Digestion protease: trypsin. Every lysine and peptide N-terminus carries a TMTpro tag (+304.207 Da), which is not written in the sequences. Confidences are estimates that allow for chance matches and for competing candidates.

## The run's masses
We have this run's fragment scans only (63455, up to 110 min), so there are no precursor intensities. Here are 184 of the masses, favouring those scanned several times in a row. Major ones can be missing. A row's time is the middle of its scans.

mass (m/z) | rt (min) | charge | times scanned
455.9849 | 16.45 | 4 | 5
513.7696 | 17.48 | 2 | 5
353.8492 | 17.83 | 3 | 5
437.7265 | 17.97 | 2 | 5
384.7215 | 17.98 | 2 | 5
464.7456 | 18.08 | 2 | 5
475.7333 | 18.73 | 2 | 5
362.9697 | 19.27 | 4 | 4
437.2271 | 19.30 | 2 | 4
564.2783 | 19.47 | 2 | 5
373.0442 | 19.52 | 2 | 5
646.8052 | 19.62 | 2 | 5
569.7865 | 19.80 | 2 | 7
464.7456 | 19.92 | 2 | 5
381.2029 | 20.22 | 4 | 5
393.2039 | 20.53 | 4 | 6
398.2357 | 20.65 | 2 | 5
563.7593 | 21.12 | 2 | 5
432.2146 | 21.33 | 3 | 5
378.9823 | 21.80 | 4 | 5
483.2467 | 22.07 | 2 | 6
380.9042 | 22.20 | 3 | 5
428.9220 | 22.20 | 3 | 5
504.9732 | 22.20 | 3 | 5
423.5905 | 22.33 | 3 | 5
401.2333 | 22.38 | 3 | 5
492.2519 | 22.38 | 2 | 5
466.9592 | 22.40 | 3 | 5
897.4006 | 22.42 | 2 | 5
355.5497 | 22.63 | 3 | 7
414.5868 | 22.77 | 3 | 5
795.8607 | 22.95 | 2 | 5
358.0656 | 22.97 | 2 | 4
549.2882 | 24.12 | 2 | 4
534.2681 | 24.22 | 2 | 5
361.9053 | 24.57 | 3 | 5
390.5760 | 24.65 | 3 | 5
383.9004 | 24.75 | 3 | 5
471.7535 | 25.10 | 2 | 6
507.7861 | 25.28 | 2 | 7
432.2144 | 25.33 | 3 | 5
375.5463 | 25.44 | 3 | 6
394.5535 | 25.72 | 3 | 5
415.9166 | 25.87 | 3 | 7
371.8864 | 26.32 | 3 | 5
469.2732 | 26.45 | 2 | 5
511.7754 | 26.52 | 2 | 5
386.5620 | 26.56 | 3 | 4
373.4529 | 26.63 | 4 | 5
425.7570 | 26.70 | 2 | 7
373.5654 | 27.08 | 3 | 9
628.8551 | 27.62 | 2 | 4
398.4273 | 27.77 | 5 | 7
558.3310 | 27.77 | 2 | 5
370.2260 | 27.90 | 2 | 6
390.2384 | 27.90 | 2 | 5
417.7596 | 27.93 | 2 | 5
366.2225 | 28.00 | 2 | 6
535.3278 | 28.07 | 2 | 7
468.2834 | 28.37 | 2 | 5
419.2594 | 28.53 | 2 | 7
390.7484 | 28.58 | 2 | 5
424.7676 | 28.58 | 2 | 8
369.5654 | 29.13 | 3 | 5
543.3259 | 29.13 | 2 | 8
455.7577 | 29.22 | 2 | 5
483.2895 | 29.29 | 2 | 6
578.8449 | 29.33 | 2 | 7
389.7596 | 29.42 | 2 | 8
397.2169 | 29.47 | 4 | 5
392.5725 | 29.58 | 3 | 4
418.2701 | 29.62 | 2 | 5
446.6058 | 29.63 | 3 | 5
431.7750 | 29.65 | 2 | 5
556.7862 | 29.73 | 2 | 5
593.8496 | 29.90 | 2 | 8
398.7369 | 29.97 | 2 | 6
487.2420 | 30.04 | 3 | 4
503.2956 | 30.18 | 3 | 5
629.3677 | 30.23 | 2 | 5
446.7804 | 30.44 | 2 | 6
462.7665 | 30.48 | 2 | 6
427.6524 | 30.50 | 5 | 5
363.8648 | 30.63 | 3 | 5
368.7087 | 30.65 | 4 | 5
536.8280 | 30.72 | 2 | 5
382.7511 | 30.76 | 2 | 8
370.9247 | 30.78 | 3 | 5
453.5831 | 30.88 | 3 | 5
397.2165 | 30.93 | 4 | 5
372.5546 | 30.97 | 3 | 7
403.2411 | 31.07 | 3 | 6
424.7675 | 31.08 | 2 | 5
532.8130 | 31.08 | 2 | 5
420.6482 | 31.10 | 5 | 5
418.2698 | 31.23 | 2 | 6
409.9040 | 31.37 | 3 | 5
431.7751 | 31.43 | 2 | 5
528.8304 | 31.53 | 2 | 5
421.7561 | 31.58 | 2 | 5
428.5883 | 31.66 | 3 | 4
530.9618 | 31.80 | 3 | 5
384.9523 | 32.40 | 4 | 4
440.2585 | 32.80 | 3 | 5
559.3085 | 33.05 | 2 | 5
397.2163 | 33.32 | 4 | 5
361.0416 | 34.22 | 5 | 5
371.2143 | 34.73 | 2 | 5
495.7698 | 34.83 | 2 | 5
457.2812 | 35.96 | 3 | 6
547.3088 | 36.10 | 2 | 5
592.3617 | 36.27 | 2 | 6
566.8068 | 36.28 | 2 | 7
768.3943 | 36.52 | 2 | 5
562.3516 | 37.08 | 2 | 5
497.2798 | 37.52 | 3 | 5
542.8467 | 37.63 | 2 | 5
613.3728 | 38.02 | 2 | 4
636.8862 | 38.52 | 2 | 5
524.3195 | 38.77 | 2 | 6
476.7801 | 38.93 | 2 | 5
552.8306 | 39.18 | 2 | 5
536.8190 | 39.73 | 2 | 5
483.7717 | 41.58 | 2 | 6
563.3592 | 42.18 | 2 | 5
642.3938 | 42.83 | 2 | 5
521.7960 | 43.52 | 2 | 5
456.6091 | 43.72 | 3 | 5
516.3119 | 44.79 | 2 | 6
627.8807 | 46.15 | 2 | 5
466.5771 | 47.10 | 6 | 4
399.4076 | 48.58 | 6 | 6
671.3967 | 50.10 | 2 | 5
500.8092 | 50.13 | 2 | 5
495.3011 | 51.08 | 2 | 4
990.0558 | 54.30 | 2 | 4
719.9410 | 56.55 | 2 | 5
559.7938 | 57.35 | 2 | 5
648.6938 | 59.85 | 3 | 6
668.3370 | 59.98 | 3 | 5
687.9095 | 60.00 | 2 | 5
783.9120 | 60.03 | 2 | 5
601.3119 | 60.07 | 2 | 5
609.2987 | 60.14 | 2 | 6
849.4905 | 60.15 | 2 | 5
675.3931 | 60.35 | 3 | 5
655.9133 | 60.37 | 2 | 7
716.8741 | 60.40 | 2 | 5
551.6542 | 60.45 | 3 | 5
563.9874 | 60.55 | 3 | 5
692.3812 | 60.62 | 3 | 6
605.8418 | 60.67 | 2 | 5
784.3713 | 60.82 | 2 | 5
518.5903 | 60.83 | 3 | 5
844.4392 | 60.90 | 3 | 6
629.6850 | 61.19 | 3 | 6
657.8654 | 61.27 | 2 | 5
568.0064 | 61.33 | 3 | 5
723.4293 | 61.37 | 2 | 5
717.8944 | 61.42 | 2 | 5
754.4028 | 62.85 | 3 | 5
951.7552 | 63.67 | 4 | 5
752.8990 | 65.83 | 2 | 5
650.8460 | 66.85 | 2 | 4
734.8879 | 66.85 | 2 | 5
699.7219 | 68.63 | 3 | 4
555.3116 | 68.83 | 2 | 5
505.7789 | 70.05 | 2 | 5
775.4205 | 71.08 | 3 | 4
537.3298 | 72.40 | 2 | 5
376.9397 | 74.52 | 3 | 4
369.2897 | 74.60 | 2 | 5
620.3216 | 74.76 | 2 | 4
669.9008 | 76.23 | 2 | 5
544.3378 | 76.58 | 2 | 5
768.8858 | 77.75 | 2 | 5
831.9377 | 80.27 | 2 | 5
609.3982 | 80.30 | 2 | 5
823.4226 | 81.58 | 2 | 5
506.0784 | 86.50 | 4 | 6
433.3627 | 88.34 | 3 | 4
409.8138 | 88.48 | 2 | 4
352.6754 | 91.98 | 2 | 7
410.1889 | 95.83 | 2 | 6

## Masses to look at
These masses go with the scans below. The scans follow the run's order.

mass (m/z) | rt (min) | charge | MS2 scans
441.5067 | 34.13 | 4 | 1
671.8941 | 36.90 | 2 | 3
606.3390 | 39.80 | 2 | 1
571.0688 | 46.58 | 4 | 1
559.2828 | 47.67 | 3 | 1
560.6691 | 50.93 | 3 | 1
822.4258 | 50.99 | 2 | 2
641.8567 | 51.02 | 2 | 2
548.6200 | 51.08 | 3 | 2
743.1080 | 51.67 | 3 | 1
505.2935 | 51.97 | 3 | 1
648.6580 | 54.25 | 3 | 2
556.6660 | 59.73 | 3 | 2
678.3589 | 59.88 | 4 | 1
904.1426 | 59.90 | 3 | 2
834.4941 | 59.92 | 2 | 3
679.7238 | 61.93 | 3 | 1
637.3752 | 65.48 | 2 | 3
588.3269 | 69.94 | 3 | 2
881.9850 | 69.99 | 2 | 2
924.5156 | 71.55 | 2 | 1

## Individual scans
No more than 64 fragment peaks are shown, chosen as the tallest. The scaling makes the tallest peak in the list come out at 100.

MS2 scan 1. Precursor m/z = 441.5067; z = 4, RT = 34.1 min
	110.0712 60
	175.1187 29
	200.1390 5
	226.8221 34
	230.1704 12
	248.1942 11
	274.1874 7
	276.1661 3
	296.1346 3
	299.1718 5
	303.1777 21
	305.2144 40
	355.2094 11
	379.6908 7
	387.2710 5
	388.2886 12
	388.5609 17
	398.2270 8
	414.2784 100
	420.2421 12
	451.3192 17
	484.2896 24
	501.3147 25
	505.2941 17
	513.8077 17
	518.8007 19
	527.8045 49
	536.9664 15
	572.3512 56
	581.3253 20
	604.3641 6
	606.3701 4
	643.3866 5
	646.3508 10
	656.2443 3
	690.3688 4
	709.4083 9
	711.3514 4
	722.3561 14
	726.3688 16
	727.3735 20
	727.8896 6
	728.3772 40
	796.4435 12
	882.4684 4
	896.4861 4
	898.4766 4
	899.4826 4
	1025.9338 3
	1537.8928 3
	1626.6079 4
ID: DDKSHANIVR (confidence 99%)
Identified fragments: 110.0712: Imm-H, 572.3512: y(5), 527.8045: b(4)^2, 305.2144: whole tag, 175.1187: y(1), 501.3147: y(4), 484.2896: b(3)^2, 518.8007: b(4)-H2O^2, 420.2421: b(1), 796.4435: y(7), 355.2094: y(6)^2, 709.4083: y(6), 274.1874: y(2), 387.2710: y(3), 299.1718: int ANI, 296.1346: int SHA

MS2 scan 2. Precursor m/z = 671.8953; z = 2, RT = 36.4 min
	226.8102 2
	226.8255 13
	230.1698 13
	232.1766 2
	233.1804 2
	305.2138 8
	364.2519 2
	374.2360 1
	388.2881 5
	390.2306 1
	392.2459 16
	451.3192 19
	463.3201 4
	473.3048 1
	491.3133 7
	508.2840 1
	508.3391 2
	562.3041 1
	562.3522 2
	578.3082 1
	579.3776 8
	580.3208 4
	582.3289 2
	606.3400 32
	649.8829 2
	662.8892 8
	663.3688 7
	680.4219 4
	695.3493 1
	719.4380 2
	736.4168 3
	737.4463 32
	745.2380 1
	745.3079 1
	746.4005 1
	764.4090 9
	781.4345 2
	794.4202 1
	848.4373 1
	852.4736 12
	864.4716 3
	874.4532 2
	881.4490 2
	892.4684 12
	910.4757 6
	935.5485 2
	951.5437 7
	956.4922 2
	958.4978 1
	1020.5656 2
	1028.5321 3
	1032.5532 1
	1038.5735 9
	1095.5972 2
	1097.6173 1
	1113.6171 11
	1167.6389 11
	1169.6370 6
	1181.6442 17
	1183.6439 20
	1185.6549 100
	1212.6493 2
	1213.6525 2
ID: SVDGTQK (confidence 99%)
Identified fragments: 737.4463: y(4), 606.3400: b(3), 451.3192: y(1), 392.2459: b(1), 852.4736: y(5), 892.4684: b(6), 764.4090: b(5), 579.3776: y(2), 305.2138: whole tag, 662.8892: precursor-H2O^2, 491.3133: b(2), 951.5437: y(6), 663.3688: b(4), 463.3201: a(2), 680.4219: y(3), 736.4168: a(5), 864.4716: a(6), 874.4532: b(6)-H2O, 562.3522: y(2)-NH3, 364.2519: a(1), 719.4380: y(4)-H2O, 746.4005: b(5)-H2O, 473.3048: b(2)-H2O

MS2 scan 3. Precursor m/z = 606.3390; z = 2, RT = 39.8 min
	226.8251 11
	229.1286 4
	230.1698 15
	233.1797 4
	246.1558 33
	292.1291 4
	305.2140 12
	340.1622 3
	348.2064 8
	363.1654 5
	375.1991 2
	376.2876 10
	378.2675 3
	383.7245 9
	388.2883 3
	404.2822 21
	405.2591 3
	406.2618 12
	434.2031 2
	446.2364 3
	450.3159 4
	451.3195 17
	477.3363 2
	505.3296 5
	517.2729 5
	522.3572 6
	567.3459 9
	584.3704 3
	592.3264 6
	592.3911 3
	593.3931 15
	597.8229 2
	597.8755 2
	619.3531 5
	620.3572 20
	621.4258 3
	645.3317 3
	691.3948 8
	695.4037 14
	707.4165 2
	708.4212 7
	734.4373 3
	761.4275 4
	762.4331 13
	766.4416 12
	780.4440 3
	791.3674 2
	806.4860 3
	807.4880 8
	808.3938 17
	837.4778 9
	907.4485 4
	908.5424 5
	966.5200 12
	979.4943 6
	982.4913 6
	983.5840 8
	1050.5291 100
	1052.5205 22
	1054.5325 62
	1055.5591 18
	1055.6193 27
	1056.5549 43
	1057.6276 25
ID: VYQAAEAR (confidence 99%)
Identified fragments: 246.1558: y(2), 404.2822: b(1), 808.3938: y(7), 695.4037: b(3), 766.4416: b(4), 966.5200: b(6), 305.2140: whole tag, 376.2876: a(1), 567.3459: b(2), 837.4778: b(5), 517.2729: y(5), 363.1654: int YQA, 229.1286: y(2)-NH3, 645.3317: y(6), 446.2364: y(4), 434.2031: int YQAA, 597.8229: precursor-NH3^2, 791.3674: y(7)-NH3, 375.1991: y(3)

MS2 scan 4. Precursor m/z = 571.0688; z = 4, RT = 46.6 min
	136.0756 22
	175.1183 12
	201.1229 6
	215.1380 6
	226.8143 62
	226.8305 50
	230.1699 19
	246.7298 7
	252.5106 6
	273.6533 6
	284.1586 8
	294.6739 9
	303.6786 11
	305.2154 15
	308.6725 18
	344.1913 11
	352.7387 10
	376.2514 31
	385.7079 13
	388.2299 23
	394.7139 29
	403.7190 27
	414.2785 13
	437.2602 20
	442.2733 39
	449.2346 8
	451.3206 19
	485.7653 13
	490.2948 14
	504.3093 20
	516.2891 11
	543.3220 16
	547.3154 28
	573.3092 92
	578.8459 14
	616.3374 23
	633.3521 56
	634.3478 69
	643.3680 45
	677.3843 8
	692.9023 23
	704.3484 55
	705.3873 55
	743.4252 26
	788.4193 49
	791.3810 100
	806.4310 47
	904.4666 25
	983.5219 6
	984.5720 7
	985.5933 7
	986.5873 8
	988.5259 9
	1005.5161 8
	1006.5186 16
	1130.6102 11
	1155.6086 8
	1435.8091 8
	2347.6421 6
ID: AQEYTVEQLNHGRK (confidence 99%)
Identified fragments: 633.3521: b(3), 643.3680: y(8)^2, 376.2514: b(1), 743.4252: y(10)^2, 692.9023: y(9)^2, 136.0756: Imm-Y, 504.3093: b(2), 451.3206: y(1), 305.2154: whole tag, 578.8459: y(7)^2
Further peaks fit a co-eluting peptide: AGGGSATLSMGQAAAR, 3+, precursor 570.64. Ions: 175.1183: y(1), 388.2299: y(4), 490.2948: b(3), 516.2891: y(5), 547.3154: b(4), 573.3092: y(6), 634.3478: b(5), 704.3484: y(7), 705.3873: b(6), 791.3810: y(8), 806.4310: b(7), 904.4666: y(9), 1005.5161: y(10)

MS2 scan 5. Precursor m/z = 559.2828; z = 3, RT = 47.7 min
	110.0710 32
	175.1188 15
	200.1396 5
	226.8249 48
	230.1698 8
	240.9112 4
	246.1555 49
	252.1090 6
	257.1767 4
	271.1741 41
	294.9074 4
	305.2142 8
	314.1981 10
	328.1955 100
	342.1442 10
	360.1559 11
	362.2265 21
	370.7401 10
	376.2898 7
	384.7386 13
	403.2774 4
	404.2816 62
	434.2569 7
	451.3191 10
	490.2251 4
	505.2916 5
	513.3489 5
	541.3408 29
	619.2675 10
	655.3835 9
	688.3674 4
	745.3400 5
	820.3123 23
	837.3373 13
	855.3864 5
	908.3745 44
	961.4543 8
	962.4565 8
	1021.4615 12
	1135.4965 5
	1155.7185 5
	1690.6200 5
ID: VHNLAW[Dioxidation]EEDAR (confidence 90%)
Identified fragments: 328.1955: b(3)^2, 404.2816: b(1), 246.1555: y(2), 908.3745: y(7), 271.1741: b(2)^2, 110.0710: Imm-H, 541.3408: b(2), 820.3123: y(6)-NH3, 175.1188: y(1), 837.3373: y(6), 384.7386: b(4)^2, 1021.4615: y(8), 619.2675: y(5), 655.3835: b(3), 305.2142: whole tag, 376.2898: a(1), 252.1090: int HN, 1135.4965: y(9), 513.3489: a(2), 490.2251: y(4)

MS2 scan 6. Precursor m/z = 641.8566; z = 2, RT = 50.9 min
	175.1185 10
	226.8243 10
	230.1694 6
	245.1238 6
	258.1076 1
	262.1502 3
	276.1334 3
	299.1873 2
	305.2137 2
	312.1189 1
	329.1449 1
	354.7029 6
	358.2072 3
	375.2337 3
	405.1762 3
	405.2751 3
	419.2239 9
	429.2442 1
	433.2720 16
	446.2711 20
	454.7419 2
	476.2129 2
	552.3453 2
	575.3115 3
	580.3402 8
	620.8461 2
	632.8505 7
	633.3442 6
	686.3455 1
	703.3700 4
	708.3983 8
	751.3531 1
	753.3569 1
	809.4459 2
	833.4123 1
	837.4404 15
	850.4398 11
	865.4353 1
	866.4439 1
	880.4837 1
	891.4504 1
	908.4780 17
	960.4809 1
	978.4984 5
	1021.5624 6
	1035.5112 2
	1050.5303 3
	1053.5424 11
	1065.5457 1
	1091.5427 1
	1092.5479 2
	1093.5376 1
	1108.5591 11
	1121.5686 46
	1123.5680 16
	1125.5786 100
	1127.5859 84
ID: QFQEALSR (confidence 99%)
Identified fragments: 446.2711: y(4), 908.4780: b(5), 433.2720: b(1), 837.4404: b(4), 850.4398: y(7), 175.1185: y(1), 708.3983: b(3), 580.3402: b(2), 632.8505: precursor-H2O^2, 1021.5624: b(6), 633.3442: precursor-NH3^2, 245.1238: y(2)-NH3, 703.3700: y(6), 405.1762: int FQE, 262.1502: y(2), 405.2751: a(1), 358.2072: y(3)-NH3, 575.3115: y(5), 375.2337: y(3), 809.4459: a(4), 305.2137: whole tag, 476.2129: int FQEA, 552.3453: a(2), 429.2442: y(4)-NH3, 891.4504: b(5)-NH3, 329.1449: int QEA, 686.3455: y(6)-NH3, 880.4837: a(5), 833.4123: y(7)-NH3

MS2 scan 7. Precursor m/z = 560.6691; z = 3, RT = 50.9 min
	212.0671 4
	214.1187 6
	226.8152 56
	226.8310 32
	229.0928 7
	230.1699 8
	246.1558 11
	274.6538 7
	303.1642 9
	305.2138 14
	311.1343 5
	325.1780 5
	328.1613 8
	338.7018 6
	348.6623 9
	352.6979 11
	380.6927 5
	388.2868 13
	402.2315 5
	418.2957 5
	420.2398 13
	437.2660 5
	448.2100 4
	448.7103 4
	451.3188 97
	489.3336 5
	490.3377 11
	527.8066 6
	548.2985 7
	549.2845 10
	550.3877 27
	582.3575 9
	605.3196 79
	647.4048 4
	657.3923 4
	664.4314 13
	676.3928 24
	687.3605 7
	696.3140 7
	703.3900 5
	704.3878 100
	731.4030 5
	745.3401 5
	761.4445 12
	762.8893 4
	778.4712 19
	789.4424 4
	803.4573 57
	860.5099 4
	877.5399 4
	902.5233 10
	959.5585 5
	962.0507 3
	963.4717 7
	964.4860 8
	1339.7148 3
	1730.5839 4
ID: DQGVVVNNVK (confidence 99%)
Identified fragments: 704.3878: b(4), 451.3188: y(1), 605.3196: b(3), 803.4573: b(5), 550.3877: y(2), 676.3928: a(4), 778.4712: y(4), 305.2138: whole tag, 420.2398: b(1), 664.4314: y(3), 761.4445: y(4)-NH3, 902.5233: b(6), 328.1613: int VNN, 687.3605: b(4)-NH3, 548.2985: b(2), 229.0928: int NN, 214.1187: int VN, 860.5099: y(5)-NH3, 877.5399: y(5), 647.4048: y(3)-NH3

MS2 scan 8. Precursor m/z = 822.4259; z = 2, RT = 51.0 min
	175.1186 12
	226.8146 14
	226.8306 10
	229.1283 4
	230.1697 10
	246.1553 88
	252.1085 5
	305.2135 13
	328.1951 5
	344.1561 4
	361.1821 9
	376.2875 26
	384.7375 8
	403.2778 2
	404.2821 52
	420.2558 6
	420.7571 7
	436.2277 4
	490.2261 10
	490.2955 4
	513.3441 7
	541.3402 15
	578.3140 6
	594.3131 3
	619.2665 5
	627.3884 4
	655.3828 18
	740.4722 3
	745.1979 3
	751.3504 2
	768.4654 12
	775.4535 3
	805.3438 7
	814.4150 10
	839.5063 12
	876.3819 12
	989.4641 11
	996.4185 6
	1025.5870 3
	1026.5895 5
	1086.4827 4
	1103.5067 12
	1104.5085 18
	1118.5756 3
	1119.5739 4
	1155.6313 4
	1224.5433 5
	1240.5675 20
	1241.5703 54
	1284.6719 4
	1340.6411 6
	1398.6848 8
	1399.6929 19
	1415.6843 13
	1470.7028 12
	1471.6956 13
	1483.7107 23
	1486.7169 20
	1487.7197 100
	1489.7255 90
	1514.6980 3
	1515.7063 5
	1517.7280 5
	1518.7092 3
Against scan 5, this peptide measures about 31.99 Da lighter. Recurring here: that scan's b(1), b(2), b(3), y(1), y(2), y(4) and y(5). Shifted by that mass: scan 5's y(6) to 805.3438, y(7) to 876.3819, y(8) to 989.4641, y(9) to 1103.5067.
ID: VHNLAWEEDAR (confidence 99%)
Identified fragments: 246.1553: y(2), 404.2821: b(1), 376.2875: a(1), 1240.5675: y(10), 655.3828: b(3), 541.3402: b(2), 305.2135: whole tag, 876.3819: y(7), 175.1186: y(1), 1103.5067: y(9), 768.4654: b(4), 839.5063: b(5), 989.4641: y(8), 490.2261: y(4), 361.1821: y(3), 1398.6848: b(9), 805.3438: y(6), 513.3441: a(2), 420.2558: b(5)^2, 619.2665: y(5), 252.1085: int HN, 229.1283: y(2)-NH3, 436.2277: int HNLA, 1086.4827: y(9)-NH3, 344.1561: y(3)-NH3, 627.3884: a(3), 740.4722: a(4), 1025.5870: b(6)

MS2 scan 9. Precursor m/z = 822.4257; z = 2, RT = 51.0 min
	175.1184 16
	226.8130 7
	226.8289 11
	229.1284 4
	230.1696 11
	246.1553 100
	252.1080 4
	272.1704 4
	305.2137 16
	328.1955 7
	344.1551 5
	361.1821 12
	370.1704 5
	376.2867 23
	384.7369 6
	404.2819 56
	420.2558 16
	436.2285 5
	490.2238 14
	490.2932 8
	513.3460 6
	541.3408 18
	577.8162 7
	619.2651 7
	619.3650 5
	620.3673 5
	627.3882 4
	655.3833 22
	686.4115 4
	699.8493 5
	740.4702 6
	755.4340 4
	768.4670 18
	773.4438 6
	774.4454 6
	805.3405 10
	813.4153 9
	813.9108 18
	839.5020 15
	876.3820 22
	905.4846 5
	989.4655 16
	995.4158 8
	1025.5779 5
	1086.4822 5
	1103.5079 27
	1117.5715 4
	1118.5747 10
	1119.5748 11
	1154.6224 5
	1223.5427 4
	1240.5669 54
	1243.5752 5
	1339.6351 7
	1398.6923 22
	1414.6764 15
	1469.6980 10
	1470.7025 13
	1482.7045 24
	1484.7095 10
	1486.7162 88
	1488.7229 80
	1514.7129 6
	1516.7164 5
The same precursor as scan 8 and at about the same time. The peaks in common include scan 8's y(3), y(4), y(5), y(6), y(7), y(8), y(9) and y(10).
ID: VHNLAWEEDAR (confidence 99%)
Identified fragments: 246.1553: y(2), 404.2819: b(1), 1240.5669: y(10), 1103.5079: y(9), 376.2867: a(1), 1398.6923: b(9), 655.3833: b(3), 876.3820: y(7), 813.9108: precursor-NH3^2, 541.3408: b(2), 768.4670: b(4), 305.2137: whole tag, 420.2558: b(5)^2, 175.1184: y(1), 989.4655: y(8), 839.5020: b(5), 490.2238: y(4), 361.1821: y(3), 805.3405: y(6), 813.4153: precursor-H2O^2, 577.8162: b(7)^2, 619.2651: y(5), 513.3460: a(2), 740.4702: a(4), 1086.4822: y(9)-NH3, 1025.5779: b(6), 699.8493: b(9)^2, 436.2285: int HNLA, 344.1551: y(3)-NH3, 1154.6224: b(7), 252.1080: int HN, 229.1284: y(2)-NH3, 627.3882: a(3), 1223.5427: y(10)-NH3
Further peaks fit a co-eluting peptide: AGGPVSMPSGQAPASNEPLHPR, 3+, precursor 821.09. Ions: 272.1704: y(2), 490.2932: b(3), 619.3650: y(5), 686.4115: b(5), 773.4438: b(6), 1117.5715: y(10)

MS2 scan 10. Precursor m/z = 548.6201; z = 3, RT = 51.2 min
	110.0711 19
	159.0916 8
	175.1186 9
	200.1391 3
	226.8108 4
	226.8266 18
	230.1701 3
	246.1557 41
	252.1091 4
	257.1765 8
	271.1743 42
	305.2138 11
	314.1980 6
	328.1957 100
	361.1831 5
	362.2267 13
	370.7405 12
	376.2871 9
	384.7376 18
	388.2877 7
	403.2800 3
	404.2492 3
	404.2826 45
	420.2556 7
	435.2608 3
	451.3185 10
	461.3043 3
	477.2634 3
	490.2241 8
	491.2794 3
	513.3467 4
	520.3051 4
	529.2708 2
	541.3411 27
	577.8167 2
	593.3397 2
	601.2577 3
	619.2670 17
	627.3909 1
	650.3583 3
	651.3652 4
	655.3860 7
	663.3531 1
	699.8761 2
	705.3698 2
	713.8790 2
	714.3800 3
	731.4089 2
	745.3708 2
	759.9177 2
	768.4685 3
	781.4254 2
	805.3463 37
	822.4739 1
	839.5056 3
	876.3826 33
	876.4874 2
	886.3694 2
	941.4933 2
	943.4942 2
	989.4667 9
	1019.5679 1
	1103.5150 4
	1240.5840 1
The same neutral mass as scan 8, at another charge and at about the same time. The peaks in common include that scan's y(2), y(3), y(4), y(5), y(6), y(7), y(8) and y(9).
ID: VHNLAWEEDAR (confidence 99%)
Identified fragments: 328.1957: b(3)^2, 404.2826: b(1), 271.1743: b(2)^2, 246.1557: y(2), 805.3463: y(6), 876.3826: y(7), 541.3411: b(2), 110.0711: Imm-H, 384.7376: b(4)^2, 619.2670: y(5), 305.2138: whole tag, 175.1186: y(1), 376.2871: a(1), 989.4667: y(8), 159.0916: Imm-W, 490.2241: y(4), 655.3860: b(3), 420.2556: b(5)^2, 361.1831: y(3), 513.3467: a(2), 252.1091: int HN, 1103.5150: y(9), 768.4685: b(4), 839.5056: b(5), 601.2577: y(5)-H2O, 577.8167: b(7)^2, 627.3909: a(3), 822.4739: b(5)-NH3

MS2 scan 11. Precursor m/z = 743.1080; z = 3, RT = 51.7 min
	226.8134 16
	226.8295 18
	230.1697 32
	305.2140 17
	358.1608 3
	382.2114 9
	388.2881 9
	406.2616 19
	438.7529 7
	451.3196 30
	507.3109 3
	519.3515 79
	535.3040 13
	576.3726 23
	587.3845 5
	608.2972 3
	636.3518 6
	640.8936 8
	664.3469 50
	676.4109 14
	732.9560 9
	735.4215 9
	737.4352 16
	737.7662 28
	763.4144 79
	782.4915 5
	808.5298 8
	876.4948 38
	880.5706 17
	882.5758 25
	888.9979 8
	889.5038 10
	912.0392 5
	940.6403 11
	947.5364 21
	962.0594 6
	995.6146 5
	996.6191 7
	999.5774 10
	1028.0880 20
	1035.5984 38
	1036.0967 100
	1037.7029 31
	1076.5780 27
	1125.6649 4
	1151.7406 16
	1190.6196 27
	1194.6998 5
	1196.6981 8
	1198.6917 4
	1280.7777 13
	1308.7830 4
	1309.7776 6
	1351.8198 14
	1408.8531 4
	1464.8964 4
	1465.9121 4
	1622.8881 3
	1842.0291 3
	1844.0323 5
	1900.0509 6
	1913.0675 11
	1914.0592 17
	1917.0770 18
ID: TEEVIAENPGKK (confidence 99%)
Identified fragments: 763.4144: b(4), 519.3515: y(4)^2, 664.3469: b(3), 876.4948: b(5), 1037.7029: y(4), 451.3196: y(1), 737.7662: precursor-NH3^3 isotope, 1190.6196: b(8), 1076.5780: b(7), 576.3726: y(5)^2, 947.5364: b(6), 406.2616: b(1), 305.2140: whole tag, 737.4352: precursor-NH3^3, 1151.7406: y(5), 1351.8198: y(7), 676.4109: y(7)^2, 535.3040: b(2), 1280.7777: y(6), 940.6403: y(3), 889.5038: b(11)^2 isotope, 735.4215: a(4), 732.9560: y(8)^2, 888.9979: b(11)^2, 640.8936: y(6)^2, 636.3518: a(3), 587.3845: int PGK, 782.4915: y(9)^2, 1465.9121: y(8) isotope, 1464.8964: y(8), 358.1608: int EEV, 507.3109: a(2)

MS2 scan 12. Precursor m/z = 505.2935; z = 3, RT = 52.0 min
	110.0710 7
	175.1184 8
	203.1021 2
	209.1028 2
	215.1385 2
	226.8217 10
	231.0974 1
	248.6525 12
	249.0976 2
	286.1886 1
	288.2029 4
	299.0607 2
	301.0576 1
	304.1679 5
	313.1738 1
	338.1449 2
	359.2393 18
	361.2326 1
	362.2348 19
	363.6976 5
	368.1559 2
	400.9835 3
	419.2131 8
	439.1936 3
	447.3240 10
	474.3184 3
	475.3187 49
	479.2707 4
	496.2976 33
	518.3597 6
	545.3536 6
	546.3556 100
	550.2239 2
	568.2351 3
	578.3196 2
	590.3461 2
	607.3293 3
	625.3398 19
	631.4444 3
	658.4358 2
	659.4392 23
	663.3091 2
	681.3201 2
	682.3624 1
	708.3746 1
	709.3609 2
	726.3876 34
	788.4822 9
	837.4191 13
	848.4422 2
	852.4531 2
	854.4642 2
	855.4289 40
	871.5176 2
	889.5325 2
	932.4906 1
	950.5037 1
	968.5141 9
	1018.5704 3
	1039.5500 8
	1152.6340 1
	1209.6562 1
ID: GIAIETEHAIR (confidence 99%)
Identified fragments: 546.3556: b(3), 475.3187: b(2), 855.4289: y(7), 726.3876: y(6), 496.2976: y(4), 659.4392: b(4), 362.2348: b(1), 625.3398: y(5), 359.2393: y(3), 837.4191: y(7)-H2O, 248.6525: y(4)^2, 447.3240: a(2), 788.4822: b(5), 968.5141: y(8), 1039.5500: y(9), 175.1184: y(1), 419.2131: y(7)-H2O^2, 110.0710: Imm-H, 518.3597: a(3), 363.6976: y(6)^2, 304.1679: y(5)-H2O^2, 288.2029: y(2), 479.2707: y(4)-NH3, 631.4444: a(4), 1018.5704: b(7), 439.1936: int TEHA, 607.3293: y(5)-H2O, 871.5176: b(6)-H2O, 209.1028: int HA, 368.1559: int TEH, 578.3196: b(8)^2, 709.3609: y(6)-NH3, 203.1021: int ET-CO, 889.5325: b(6), 338.1449: int EHA, 231.0974: int ET, 950.5037: y(8)-H2O, 313.1738: y(5)^2, 708.3746: y(6)-H2O, 1152.6340: y(10)

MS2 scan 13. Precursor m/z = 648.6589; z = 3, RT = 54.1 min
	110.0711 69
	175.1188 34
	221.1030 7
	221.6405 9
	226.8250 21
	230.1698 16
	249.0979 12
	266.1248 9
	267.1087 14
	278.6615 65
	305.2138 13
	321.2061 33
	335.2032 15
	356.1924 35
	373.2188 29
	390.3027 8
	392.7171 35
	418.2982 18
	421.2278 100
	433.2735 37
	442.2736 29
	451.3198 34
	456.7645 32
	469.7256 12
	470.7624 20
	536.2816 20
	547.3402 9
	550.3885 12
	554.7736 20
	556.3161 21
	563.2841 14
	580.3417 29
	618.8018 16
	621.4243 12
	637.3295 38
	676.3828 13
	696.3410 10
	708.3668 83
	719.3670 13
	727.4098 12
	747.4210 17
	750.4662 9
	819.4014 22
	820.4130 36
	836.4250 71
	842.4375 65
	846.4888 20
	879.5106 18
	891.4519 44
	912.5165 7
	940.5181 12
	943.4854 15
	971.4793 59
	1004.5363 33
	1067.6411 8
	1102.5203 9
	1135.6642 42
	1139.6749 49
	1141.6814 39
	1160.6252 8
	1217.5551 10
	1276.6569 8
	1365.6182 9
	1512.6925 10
ID: QFFDEHQATYPTR (confidence 99%)
Identified fragments: 708.3668: y(6), 836.4250: y(7), 110.0711: Imm-H, 842.4375: b(4), 971.4793: b(5), 637.3295: y(5), 433.2735: b(1), 356.1924: y(3)-NH3, 175.1188: y(1), 580.3417: b(2), 373.2188: y(3), 819.4014: y(7)-NH3, 554.7736: b(6)^2, 536.2816: y(4), 618.8018: b(7)^2, 943.4854: a(5), 267.1087: int EH, 305.2138: whole tag, 249.0979: int EH-H2O, 727.4098: b(3), 1217.5551: y(10), 266.1248: int HQ, 1102.5203: y(9)
Further peaks fit a co-eluting peptide: HNIDGVIATNTTLDR, 3+, precursor 648.69. Ions: 556.3161: b(2), 719.3670: y(6), 820.4130: y(7), 891.4519: y(8), 940.5181: b(6), 1004.5363: y(9), 1160.6252: y(11)

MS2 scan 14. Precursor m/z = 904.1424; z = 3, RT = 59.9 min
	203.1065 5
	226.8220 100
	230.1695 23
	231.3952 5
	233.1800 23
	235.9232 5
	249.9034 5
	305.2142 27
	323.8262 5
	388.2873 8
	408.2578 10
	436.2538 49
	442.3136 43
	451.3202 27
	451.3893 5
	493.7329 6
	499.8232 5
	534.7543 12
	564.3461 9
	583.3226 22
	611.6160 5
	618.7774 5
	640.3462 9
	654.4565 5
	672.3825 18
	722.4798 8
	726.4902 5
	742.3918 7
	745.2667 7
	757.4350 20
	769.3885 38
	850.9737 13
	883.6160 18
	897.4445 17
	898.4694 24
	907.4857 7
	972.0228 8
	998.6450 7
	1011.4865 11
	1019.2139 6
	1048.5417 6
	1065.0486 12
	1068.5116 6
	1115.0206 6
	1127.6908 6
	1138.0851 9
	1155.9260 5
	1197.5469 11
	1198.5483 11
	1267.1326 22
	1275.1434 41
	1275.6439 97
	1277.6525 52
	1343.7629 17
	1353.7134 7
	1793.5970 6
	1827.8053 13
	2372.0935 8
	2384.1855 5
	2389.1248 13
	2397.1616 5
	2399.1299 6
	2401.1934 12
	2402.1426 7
ID: MFGEQNGEGISEEDKK (confidence 99%)
Identified fragments: 436.2538: b(1), 442.3136: y(2)^2, 769.3885: b(4), 451.3202: y(1), 305.2142: whole tag, 898.4694: precursor-NH3^3, 583.3226: b(2), 757.4350: y(8)^2, 883.6160: y(2), 672.3825: y(6)^2, 1343.7629: y(6), 897.4445: b(5), 1827.8053: b(14), 1198.5483: b(8) isotope, 1011.4865: b(6), 1197.5469: b(8), 408.2578: a(1), 640.3462: b(3), 1138.0851: y(15)^2, 564.3461: y(4)^2, 998.6450: y(3), 907.4857: y(11)^2, 1127.6908: y(4), 1068.5116: b(7), 499.8232: y(3)^2

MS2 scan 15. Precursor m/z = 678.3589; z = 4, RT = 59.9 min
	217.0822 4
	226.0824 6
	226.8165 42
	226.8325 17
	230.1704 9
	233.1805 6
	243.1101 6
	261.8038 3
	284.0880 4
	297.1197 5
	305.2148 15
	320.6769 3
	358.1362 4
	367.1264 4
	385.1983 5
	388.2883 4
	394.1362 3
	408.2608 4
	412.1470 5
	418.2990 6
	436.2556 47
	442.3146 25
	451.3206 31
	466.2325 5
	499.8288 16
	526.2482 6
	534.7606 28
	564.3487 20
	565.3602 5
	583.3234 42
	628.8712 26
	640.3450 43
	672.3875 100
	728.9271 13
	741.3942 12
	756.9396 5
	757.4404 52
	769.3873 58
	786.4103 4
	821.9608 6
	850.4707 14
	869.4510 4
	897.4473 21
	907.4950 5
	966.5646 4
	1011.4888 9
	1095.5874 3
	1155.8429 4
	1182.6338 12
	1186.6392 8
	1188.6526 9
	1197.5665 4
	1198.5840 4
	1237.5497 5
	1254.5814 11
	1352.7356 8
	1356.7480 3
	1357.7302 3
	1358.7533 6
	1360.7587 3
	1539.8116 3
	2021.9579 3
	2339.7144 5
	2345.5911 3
Same neutral mass as scan 14, at another charge and at about the same time. Shared peaks include that scan's b(6), y(1), y(2)^2, y(3)^2, y(4)^2, y(6)^2, y(8)^2 and y(11)^2.
ID: MFGEQNGEGISEEDKK (confidence 99%)
Identified fragments: 672.3875: y(6)^2, 769.3873: b(4), 757.4404: y(8)^2, 436.2556: b(1), 640.3450: b(3), 583.3234: b(2), 451.3206: y(1), 628.8712: y(5)^2, 442.3146: y(2)^2, 897.4473: b(5), 564.3487: y(4)^2, 499.8288: y(3)^2, 305.2148: whole tag, 850.4707: y(10)^2, 728.9271: y(7)^2, 741.3942: a(4), 1254.5814: b(9), 1011.4888: b(6), 821.9608: y(9)^2, 243.1101: int QN, 1237.5497: b(9)-NH3, 907.4950: y(11)^2, 408.2608: a(1), 217.0822: int SE, 869.4510: a(5), 358.1362: int NGEG

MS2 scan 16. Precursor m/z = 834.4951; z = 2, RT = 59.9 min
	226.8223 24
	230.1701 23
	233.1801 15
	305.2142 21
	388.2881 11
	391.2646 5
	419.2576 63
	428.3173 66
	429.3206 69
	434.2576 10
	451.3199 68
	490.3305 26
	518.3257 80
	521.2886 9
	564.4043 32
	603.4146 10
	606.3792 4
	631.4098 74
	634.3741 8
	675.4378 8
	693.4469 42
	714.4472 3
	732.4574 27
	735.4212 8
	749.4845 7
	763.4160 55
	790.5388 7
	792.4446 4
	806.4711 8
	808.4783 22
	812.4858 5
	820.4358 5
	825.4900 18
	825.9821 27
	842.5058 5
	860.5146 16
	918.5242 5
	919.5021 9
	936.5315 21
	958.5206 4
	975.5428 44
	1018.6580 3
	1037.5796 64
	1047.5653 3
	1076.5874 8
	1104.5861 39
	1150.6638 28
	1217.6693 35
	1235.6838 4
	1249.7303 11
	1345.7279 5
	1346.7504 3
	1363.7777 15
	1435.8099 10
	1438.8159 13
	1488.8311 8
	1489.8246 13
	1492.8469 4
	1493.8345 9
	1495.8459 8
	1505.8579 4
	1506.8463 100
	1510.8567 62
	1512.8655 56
ID: NVITQDELK (confidence 99%)
Identified fragments: 518.3257: b(2), 631.4098: b(3), 451.3199: y(1), 1037.5796: y(6), 419.2576: b(1), 975.5428: b(6), 693.4469: y(3), 1104.5861: b(7), 1217.6693: b(8), 564.4043: y(2), 1150.6638: y(7), 825.9821: precursor-NH3^2, 732.4574: b(4), 490.3305: a(2), 808.4783: y(4), 305.2142: whole tag, 936.5315: y(5), 825.4900: precursor-H2O^2, 860.5146: b(5), 1249.7303: y(8), 603.4146: a(3), 919.5021: y(5)-NH3, 1076.5874: a(7), 675.4378: y(3)-H2O, 842.5058: b(5)-H2O, 918.5242: y(5)-H2O, 391.2646: a(1), 958.5206: b(6)-NH3, 714.4472: b(4)-H2O

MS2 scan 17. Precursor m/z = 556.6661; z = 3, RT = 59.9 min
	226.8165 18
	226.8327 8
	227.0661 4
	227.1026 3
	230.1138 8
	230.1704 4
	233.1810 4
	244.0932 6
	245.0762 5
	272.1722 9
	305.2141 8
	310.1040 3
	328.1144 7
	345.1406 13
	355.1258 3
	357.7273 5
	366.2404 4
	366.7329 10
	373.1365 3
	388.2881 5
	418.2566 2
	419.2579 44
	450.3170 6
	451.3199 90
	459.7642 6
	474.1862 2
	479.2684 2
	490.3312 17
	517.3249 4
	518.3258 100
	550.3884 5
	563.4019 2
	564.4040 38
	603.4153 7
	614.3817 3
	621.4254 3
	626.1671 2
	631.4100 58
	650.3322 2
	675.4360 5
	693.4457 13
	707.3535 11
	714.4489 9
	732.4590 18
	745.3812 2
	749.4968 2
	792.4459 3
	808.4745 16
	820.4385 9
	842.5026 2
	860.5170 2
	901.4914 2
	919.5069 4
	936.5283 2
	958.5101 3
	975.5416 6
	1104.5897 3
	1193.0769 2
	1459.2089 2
The same neutral mass as scan 16, at another charge and at about the same time. Recurring here: scan 16's b(5), b(6), b(7), y(1), y(2), y(3), y(4) and y(5).
ID: NVITQDELK (confidence 99%)
Identified fragments: 518.3258: b(2), 451.3199: y(1), 631.4100: b(3), 419.2579: b(1), 564.4040: y(2), 732.4590: b(4), 490.3312: a(2), 808.4745: y(4), 345.1406: int TQD, 693.4457: y(3), 714.4489: b(4)-H2O, 230.1138: int TQ, 305.2141: whole tag, 603.4153: a(3), 975.5416: b(6), 244.0932: int QD, 459.7642: y(5)-H2O^2, 675.4360: y(3)-H2O, 245.0762: int DE, 919.5069: y(5)-NH3, 227.0661: int DE-H2O, 1104.5897: b(7), 355.1258: int QDE-H2O, 373.1365: int QDE, 958.5101: b(6)-NH3, 614.3817: b(3)-NH3, 860.5170: b(5), 474.1862: int TQDE, 842.5026: b(5)-H2O, 936.5283: y(5)

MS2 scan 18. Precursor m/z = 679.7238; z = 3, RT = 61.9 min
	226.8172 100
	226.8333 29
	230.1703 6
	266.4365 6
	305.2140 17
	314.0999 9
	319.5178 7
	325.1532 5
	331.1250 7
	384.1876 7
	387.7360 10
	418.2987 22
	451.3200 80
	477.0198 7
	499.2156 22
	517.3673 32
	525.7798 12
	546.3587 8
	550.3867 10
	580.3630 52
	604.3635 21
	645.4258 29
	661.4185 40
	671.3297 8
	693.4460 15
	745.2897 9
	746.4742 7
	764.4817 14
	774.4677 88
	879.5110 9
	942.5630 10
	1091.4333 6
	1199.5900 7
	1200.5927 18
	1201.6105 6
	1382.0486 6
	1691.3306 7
ID: LVQEPASQDALEK as its M+1 isotope (confidence 50%); else IVQEPASQDALEK as its M+1 isotope (confidence 50%)
Identified fragments, taking the likeliest candidate: 774.4677: b(4), 451.3200: y(1), 580.3630: y(2), 517.3673: b(2), 645.4258: b(3), 499.2156: int PASQD, 418.2987: b(1), 305.2140: whole tag, 693.4460: y(3), 764.4817: y(4), 942.5630: b(6), 879.5110: y(5), 331.1250: int SQD, 384.1876: int PASQ, 746.4742: y(4)-H2O

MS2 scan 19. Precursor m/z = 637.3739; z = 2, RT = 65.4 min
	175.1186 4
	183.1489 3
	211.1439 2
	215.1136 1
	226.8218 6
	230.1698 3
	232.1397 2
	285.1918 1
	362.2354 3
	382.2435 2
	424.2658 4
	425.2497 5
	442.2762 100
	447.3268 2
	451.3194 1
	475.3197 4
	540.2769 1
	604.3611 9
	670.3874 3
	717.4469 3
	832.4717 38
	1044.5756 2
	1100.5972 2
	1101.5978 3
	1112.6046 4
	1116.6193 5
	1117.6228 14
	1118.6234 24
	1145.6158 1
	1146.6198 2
ID: GIEIDPIGR (confidence 99%)
Identified fragments: 442.2762: y(4), 832.4717: b(5), 604.3611: b(3), 425.2497: y(4)-NH3, 475.3197: b(2), 175.1186: y(1), 424.2658: y(4)-H2O, 362.2354: b(1), 717.4469: b(4), 670.3874: y(6), 183.1489: int PI-CO, 211.1439: int PI, 232.1397: y(2), 447.3268: a(2), 215.1136: y(2)-NH3, 540.2769: y(5)-NH3

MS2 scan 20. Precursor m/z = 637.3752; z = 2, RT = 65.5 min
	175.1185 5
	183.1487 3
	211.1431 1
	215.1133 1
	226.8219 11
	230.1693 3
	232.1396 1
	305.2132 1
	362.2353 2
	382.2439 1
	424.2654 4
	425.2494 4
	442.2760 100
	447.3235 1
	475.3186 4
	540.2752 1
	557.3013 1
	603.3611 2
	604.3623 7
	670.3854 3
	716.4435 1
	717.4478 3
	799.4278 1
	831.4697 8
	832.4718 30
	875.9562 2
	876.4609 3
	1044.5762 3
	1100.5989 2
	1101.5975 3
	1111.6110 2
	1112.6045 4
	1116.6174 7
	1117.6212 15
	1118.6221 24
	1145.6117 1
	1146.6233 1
The same precursor as scan 19 and at about the same time. The peaks in common include scan 19's b(2), b(3), b(4), b(5), y(1), y(2), y(4) and y(6).
ID: GIEIDPIGR (confidence 99%)
Identified fragments: 442.2760: y(4), 832.4718: b(5), 604.3623: b(3), 175.1185: y(1), 425.2494: y(4)-NH3, 475.3186: b(2), 424.2654: y(4)-H2O, 670.3854: y(6), 717.4478: b(4), 183.1487: int PI-CO, 362.2353: b(1), 799.4278: y(7), 305.2132: whole tag, 447.3235: a(2), 557.3013: y(5), 540.2752: y(5)-NH3, 215.1133: y(2)-NH3, 232.1396: y(2), 211.1431: int PI

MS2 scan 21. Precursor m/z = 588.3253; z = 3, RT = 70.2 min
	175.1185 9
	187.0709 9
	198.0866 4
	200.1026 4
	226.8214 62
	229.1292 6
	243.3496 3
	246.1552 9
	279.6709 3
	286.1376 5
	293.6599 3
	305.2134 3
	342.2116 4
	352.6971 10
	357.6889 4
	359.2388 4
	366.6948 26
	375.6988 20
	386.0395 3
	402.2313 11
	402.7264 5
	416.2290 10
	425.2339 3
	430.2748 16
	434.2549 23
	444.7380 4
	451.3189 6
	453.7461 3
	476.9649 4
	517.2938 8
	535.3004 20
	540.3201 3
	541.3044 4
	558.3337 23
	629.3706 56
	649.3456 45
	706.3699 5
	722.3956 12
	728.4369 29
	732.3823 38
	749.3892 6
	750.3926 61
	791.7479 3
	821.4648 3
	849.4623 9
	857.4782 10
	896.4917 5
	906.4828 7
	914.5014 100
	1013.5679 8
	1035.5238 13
ID: ETNTVGEVAQALAR (confidence 99%)
Identified fragments: 914.5014: y(9), 750.3926: b(4), 629.3706: y(6), 649.3456: b(3), 732.3823: b(4)-H2O, 728.4369: y(7), 434.2549: b(1), 558.3337: y(5), 535.3004: b(2), 430.2748: y(4), 1035.5238: b(7), 722.3956: a(4), 857.4782: y(8), 849.4623: b(5), 187.0709: int GE, 246.1552: y(2), 175.1185: y(1), 517.2938: b(2)-H2O, 1013.5679: y(10), 906.4828: b(6), 229.1292: y(2)-NH3, 286.1376: int VGE, 896.4917: y(9)-H2O, 541.3044: y(5)-NH3, 200.1026: int AQ, 359.2388: y(3), 342.2116: y(3)-NH3, 279.6709: y(5)^2, 821.4648: a(5), 305.2134: whole tag

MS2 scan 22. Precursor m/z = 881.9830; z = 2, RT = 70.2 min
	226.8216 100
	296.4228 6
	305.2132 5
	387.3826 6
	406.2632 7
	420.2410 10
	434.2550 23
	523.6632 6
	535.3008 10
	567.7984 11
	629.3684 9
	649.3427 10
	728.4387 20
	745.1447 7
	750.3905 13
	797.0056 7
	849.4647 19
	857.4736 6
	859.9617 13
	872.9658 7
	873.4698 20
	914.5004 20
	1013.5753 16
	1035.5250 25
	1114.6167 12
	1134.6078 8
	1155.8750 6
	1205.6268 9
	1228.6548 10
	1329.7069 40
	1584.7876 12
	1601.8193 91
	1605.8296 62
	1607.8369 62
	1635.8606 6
Same neutral mass as scan 21, in a different charge state and at about the same time. Recurring here: that scan's b(4), b(5), b(7), y(6), y(7), y(8), y(9) and y(10).
ID: ETNTVGEVAQALAR (confidence 99%)
Identified fragments: 1329.7069: y(13), 1035.5250: b(7), 434.2550: b(1), 873.4698: precursor-NH3^2, 914.5004: y(9), 728.4387: y(7), 849.4647: b(5), 1013.5753: y(10), 750.3905: b(4), 1114.6167: y(11), 649.3427: b(3), 535.3008: b(2), 1228.6548: y(12), 420.2410: y(8)-H2O^2, 1205.6268: b(9), 629.3684: y(6), 872.9658: precursor-H2O^2, 406.2632: a(1), 857.4736: y(8), 305.2132: whole tag

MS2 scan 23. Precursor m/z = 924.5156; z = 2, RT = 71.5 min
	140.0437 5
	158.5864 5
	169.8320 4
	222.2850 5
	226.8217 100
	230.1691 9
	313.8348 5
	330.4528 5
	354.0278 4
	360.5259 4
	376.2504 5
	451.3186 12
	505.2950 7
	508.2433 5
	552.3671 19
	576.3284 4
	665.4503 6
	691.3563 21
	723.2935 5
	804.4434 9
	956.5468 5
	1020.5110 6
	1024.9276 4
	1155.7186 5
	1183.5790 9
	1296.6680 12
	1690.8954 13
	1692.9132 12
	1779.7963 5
ID: AEADISEYITK (confidence 99%)
Identified fragments: 691.3563: b(4), 552.3671: y(2), 451.3186: y(1), 1296.6680: b(9), 1183.5790: b(8), 804.4434: b(5), 505.2950: b(2), 665.4503: y(3), 1020.5110: b(7), 376.2504: b(1), 576.3284: b(3)

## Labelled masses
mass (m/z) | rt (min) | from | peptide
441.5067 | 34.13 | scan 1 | DDKSHANIVR
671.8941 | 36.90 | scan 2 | SVDGTQK
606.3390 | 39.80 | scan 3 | VYQAAEAR
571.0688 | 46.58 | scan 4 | AQEYTVEQLNHGRK
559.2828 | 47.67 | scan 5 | VHNLAW[Dioxidation]EEDAR
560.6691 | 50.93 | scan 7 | DQGVVVNNVK
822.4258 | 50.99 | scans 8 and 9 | VHNLAWEEDAR
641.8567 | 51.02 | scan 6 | QFQEALSR
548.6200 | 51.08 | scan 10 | VHNLAWEEDAR
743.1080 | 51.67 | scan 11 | TEEVIAENPGKK
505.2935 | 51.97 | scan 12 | GIAIETEHAIR
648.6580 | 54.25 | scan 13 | QFFDEHQATYPTR
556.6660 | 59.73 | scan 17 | NVITQDELK
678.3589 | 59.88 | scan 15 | MFGEQNGEGISEEDKK
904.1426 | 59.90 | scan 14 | MFGEQNGEGISEEDKK
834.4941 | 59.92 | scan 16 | NVITQDELK
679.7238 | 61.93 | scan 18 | LVQEPASQDALEK as its M+1 isotope (I or L uncertain)
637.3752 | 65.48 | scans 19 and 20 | GIEIDPIGR
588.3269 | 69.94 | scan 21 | ETNTVGEVAQALAR
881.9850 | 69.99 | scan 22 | ETNTVGEVAQALAR
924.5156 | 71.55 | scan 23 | AEADISEYITK